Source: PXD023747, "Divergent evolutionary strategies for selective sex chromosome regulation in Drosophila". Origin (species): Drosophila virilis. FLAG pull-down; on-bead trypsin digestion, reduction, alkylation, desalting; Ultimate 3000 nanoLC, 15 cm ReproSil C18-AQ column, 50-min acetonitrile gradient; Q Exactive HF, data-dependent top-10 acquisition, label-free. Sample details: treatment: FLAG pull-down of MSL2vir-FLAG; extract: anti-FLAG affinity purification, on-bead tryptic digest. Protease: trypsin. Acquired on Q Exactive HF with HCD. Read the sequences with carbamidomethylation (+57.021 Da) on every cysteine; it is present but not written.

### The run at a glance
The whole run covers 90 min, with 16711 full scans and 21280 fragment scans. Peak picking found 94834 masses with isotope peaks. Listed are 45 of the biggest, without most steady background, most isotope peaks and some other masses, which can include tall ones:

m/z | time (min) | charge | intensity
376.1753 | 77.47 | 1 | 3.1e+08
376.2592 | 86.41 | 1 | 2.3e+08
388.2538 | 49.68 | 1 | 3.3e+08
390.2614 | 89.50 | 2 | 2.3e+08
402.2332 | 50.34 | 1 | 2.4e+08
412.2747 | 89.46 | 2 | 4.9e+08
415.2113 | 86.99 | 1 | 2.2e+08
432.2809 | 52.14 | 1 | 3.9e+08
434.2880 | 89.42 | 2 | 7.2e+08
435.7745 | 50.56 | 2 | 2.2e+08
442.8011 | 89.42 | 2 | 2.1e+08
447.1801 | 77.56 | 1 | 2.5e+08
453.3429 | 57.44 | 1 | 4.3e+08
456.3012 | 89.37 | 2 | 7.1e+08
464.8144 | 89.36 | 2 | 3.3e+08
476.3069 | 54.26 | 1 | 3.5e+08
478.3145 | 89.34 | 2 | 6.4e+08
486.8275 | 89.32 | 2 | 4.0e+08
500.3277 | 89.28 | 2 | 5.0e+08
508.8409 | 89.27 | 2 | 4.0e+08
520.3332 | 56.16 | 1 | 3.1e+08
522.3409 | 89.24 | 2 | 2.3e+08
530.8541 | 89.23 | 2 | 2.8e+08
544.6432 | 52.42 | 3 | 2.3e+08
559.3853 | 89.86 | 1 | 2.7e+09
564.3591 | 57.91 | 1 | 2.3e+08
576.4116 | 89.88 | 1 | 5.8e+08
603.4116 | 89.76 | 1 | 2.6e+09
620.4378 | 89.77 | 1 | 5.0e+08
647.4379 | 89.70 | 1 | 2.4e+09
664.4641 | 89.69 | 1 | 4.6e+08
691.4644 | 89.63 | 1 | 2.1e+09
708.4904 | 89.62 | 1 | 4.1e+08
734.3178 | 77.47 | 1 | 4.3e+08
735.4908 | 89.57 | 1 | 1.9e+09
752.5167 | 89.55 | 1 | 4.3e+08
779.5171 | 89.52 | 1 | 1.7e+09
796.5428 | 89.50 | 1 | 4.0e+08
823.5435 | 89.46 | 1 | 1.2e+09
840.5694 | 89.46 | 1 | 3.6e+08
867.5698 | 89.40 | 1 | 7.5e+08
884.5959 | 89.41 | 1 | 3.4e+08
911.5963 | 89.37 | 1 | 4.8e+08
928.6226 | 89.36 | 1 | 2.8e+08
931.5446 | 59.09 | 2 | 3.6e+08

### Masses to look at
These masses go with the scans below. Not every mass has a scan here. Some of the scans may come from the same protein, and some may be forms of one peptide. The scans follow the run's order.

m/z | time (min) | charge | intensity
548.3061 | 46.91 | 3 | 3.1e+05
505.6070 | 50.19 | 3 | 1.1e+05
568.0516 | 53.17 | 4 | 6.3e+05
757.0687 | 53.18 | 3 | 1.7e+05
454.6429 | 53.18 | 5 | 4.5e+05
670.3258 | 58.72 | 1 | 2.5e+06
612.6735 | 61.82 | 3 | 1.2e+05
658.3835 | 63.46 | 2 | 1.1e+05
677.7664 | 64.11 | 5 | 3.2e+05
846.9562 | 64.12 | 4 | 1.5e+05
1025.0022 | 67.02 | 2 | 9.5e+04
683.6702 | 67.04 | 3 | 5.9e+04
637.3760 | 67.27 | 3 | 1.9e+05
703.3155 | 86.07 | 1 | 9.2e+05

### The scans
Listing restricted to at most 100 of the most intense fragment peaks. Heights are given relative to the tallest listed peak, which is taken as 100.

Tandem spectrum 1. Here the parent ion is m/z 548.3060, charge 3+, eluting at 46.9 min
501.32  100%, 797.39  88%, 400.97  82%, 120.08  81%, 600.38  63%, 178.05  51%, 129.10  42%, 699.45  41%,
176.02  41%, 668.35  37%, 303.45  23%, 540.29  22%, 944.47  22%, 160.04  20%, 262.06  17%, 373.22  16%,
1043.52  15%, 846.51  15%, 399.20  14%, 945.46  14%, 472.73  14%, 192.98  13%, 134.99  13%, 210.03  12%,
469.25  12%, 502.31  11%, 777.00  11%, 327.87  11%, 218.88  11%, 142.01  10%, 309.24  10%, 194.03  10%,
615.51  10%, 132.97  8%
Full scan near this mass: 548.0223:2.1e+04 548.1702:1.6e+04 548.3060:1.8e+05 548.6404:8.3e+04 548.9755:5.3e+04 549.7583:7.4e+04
First choice: RTPGGAQEFVVPTRK
ID confidence: 99%
Protein: Uncharacterized protein, isoform A (Dvir\GJ17510, B4LQX8)
Peak identities: 120.08 [Imm-F], 129.10 [y1-H2O+], 399.20 [b8++], 469.25 [b5+], 472.73 [b9++], 501.32 [y4+], 540.29 [b6+], 600.38 [y5+], 668.35 [b7+], 699.45 [y6+], 797.39 [b8+], 846.51 [y7+], 944.47 [b9+], 1043.52 [b10+]

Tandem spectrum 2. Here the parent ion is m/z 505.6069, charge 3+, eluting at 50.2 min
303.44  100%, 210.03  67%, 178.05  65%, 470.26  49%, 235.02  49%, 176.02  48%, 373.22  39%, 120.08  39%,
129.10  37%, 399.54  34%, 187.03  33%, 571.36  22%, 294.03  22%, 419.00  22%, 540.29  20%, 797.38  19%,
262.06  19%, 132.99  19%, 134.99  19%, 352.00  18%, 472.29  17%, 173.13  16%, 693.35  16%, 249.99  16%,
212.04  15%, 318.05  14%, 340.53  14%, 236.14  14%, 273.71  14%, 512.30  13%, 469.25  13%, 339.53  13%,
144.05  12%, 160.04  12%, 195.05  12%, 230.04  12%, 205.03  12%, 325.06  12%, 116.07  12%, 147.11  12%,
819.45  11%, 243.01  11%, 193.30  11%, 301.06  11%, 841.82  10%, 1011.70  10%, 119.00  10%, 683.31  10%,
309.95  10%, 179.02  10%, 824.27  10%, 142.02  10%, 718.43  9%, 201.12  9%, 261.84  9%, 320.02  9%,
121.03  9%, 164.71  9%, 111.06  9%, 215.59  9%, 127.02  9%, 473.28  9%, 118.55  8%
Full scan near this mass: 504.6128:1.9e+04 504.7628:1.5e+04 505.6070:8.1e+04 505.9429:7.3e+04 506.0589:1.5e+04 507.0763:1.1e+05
Relative to scan 1, the neutral mass is about 128.10 Da lighter. Shared peaks include that scan's b5+, b6+ and b8+. Moved by the same mass: that scan's y4+ to 373.22 (y3+ here), y5+ to 472.29 (y4+ here), y6+ to 571.36 (y5+ here), y7+ to 718.43 (y6+ here).
First choice: RTPGGAQEFVVPTR
ID confidence: 90%
Protein: Uncharacterized protein, isoform A (Dvir\GJ17510, B4LQX8)
Peak identities: 120.08 [Imm-F], 373.22 [y3+], 469.25 [b5+], 472.29 [y4+], 540.29 [b6+], 571.36 [y5+], 718.43 [y6+], 797.38 [b8+]

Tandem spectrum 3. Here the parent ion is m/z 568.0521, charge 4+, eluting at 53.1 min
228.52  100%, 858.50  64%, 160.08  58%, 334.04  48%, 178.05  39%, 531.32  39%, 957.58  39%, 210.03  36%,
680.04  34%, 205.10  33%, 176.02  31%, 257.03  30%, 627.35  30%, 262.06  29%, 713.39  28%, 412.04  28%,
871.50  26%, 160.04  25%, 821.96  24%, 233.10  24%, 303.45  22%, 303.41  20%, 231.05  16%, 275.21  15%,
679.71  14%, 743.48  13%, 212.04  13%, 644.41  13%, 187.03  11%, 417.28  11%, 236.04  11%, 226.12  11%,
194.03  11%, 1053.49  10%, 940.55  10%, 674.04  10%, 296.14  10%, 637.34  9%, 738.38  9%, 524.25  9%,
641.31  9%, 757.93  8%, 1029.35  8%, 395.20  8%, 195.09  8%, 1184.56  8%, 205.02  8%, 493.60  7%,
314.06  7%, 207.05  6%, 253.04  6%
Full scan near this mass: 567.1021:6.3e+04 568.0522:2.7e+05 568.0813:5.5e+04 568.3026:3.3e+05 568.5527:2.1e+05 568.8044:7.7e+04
First choice: MTTGHVEIEADKVDVLNAAKK
ID confidence: 99%
Protein: Uncharacterized protein, isoform A (Dvir\GJ17510, B4LQX8)
Peak identities: 205.10 [a2+], 233.10 [b2+], 275.21 [y2+], 296.14 [int TGH], 395.20 [int TGHV], 417.28 [y4+], 531.32 [y5+], 644.41 [y6+], 679.71 [y19+++], 680.04 [y19+++ iso1], 713.39 [y20+++], 743.48 [y7+], 821.96 [y15++], 858.50 [y8+], 871.50 [y16++], 940.55 [y9-NH3+], 957.58 [y9+]

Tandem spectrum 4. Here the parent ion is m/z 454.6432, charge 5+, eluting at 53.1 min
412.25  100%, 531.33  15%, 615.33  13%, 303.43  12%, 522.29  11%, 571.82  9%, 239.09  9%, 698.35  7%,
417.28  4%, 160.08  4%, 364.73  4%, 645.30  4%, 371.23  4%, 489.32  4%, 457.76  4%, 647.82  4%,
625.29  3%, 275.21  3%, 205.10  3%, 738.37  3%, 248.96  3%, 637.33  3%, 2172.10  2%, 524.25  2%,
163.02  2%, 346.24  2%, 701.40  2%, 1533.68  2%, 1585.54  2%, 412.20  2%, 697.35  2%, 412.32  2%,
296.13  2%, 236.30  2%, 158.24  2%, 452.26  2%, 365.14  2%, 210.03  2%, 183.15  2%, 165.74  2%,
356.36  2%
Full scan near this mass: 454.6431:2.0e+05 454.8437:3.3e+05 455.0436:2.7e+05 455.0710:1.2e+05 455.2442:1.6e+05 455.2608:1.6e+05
The same neutral mass as scan 3, at another charge and at about the same time. Recurring here: that scan's y2+, y4+ and y5+.
First choice: MTTGHVEIEADKVDVLNAAKK
ID confidence: 60%
Protein: Uncharacterized protein, isoform A (Dvir\GJ17510, B4LQX8), if the peptide is right
Peak identities: 205.10 [a2+], 275.21 [y2+], 346.24 [y3+], 417.28 [y4+], 531.33 [y5+], 697.35 [b13-H2O++]

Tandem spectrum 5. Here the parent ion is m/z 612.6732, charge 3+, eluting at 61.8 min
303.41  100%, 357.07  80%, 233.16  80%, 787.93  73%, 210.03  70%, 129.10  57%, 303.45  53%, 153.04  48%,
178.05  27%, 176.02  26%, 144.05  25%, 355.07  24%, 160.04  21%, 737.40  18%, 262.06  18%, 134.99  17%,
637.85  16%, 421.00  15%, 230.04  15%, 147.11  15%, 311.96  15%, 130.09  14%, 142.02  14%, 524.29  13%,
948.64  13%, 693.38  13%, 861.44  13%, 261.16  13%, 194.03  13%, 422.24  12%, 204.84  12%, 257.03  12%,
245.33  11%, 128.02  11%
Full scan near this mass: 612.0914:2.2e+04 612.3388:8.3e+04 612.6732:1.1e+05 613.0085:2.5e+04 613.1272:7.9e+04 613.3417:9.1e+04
First choice: LFTAQNIMRPQIQFK selected as M+1
ID confidence: 90%
Protein: Exosome complex component 10 homolog (Dvir\GJ23053, B4M173)
Peak identities: 129.10 [y1-H2O+], 130.09 [y1-NH3+], 147.11 [y1+], 233.16 [a2+], 261.16 [b2+], 422.24 [y3+], 524.29 [y8++], 637.85 [y10++], 693.38 [y11-NH3++], 737.40 [y12++], 787.93 [y13++]

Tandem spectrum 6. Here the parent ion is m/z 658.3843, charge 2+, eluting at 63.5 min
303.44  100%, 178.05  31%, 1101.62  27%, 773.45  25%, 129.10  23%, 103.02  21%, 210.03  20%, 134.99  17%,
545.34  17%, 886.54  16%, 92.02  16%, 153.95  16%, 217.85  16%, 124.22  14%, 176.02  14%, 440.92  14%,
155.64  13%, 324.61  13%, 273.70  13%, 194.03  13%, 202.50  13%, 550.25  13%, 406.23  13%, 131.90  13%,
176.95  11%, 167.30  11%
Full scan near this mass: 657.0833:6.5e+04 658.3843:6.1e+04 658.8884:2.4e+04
First choice: ITTNLDIISGLR
ID confidence: 90%
Protein: Exosome complex component 10 homolog (Dvir\GJ23053, B4M173)
Peak identities: 545.34 [y5+], 773.45 [y7+], 886.54 [y8+], 1101.62 [y10+]

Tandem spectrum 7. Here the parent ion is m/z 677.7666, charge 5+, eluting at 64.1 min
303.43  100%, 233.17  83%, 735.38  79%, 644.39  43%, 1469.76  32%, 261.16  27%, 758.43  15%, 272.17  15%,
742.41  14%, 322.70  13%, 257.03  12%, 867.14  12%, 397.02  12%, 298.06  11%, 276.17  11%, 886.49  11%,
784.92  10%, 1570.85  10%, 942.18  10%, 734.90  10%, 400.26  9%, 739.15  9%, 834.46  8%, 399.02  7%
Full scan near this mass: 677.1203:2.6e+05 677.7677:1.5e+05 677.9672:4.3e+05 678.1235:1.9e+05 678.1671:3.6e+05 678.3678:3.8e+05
First choice: LFTAQNIMRPQIQFKVPVDNSAQNPFKPR
ID confidence: 90%
Protein: Exosome complex component 10 homolog (Dvir\GJ23053, B4M173)
Peak identities: 233.17 [a2+], 261.16 [b2+], 272.17 [y2+], 276.17 [int FK], 322.70 [y5++], 400.26 [y3+], 644.39 [y5+], 735.38 [y13++], 758.43 [y6+], 784.92 [y14++], 886.49 [y7+], 942.18 [y24+++], 1469.76 [y13+]

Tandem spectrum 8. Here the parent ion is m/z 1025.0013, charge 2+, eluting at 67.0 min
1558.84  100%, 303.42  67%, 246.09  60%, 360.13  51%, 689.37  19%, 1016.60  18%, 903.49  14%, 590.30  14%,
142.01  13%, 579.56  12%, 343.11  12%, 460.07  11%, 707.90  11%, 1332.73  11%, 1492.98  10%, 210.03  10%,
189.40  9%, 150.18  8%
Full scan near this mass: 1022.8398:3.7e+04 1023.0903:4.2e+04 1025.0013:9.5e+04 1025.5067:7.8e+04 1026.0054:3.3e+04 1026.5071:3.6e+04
First choice: MNNMPENTTLTIVGQVMR
ID confidence: 90%
Protein: Uncharacterized protein, isoform A (Dvir\GJ17510, B4LQX8)
Peak identities: 246.09 [b2+], 343.11 [b3-NH3+], 360.13 [b3+], 590.30 [y5+], 689.37 [y6+], 1016.60 [y9+], 1332.73 [y12+], 1558.84 [y14+]

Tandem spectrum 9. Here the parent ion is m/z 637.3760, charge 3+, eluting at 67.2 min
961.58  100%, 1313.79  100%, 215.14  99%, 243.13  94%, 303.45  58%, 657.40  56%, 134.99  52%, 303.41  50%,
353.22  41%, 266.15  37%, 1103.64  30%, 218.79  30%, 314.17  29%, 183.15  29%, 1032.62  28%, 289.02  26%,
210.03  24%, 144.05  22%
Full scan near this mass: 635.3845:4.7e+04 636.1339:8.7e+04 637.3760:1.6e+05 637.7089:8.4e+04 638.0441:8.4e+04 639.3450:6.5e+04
First choice: LEAPSVPLAAPTLSLFKR
ID confidence: 90%
Protein: Exosome complex component 10 homolog (Dvir\GJ23053, B4M173)
Peak identities: 215.14 [a2+], 243.13 [b2+], 314.17 [b3+], 353.22 [int PLAA], 657.40 [y12++], 961.58 [y8+], 1032.62 [y9+], 1103.64 [y10+], 1313.79 [y12+]

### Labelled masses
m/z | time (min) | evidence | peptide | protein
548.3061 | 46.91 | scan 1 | RTPGGAQEFVVPTRK | Uncharacterized protein, isoform A (B4LQX8)
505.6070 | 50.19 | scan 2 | RTPGGAQEFVVPTR | Uncharacterized protein, isoform A (B4LQX8)
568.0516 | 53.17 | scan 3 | MTTGHVEIEADKVDVLNAAKK | Uncharacterized protein, isoform A (B4LQX8)
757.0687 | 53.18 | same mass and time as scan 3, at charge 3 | MTTGHVEIEADKVDVLNAAKK | Uncharacterized protein, isoform A (B4LQX8)
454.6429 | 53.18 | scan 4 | MTTGHVEIEADKVDVLNAAKK (uncertain) | Uncharacterized protein, isoform A (B4LQX8), if the peptide is right
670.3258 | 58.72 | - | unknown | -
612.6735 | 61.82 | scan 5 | LFTAQNIMRPQIQFK selected as M+1 | Exosome complex component 10 homolog (B4M173)
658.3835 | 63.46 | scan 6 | ITTNLDIISGLR | Exosome complex component 10 homolog (B4M173)
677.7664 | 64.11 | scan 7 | LFTAQNIMRPQIQFKVPVDNSAQNPFKPR | Exosome complex component 10 homolog (B4M173)
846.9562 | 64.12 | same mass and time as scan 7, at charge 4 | LFTAQNIMRPQIQFKVPVDNSAQNPFKPR | Exosome complex component 10 homolog (B4M173)
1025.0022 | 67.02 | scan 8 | MNNMPENTTLTIVGQVMR | Uncharacterized protein, isoform A (B4LQX8)
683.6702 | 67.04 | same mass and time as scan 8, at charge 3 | MNNMPENTTLTIVGQVMR | Uncharacterized protein, isoform A (B4LQX8)
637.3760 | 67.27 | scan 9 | LEAPSVPLAAPTLSLFKR | Exosome complex component 10 homolog (B4M173)
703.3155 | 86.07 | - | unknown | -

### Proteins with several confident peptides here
- Scans 1, 2, 3 and 8: 4 peptides of Uncharacterized protein, isoform A (Dvir\GJ17510, B4LQX8). These scans cover residues 150-167, 495-515 and 580-594 of its 1132 residues. Scan 4 may belong here too.
- Scans 5, 6, 7 and 9: 4 peptides of Exosome complex component 10 homolog (Dvir\GJ23053, B4M173). These scans cover residues 121-132, 186-214 and 630-647 of its 904 residues.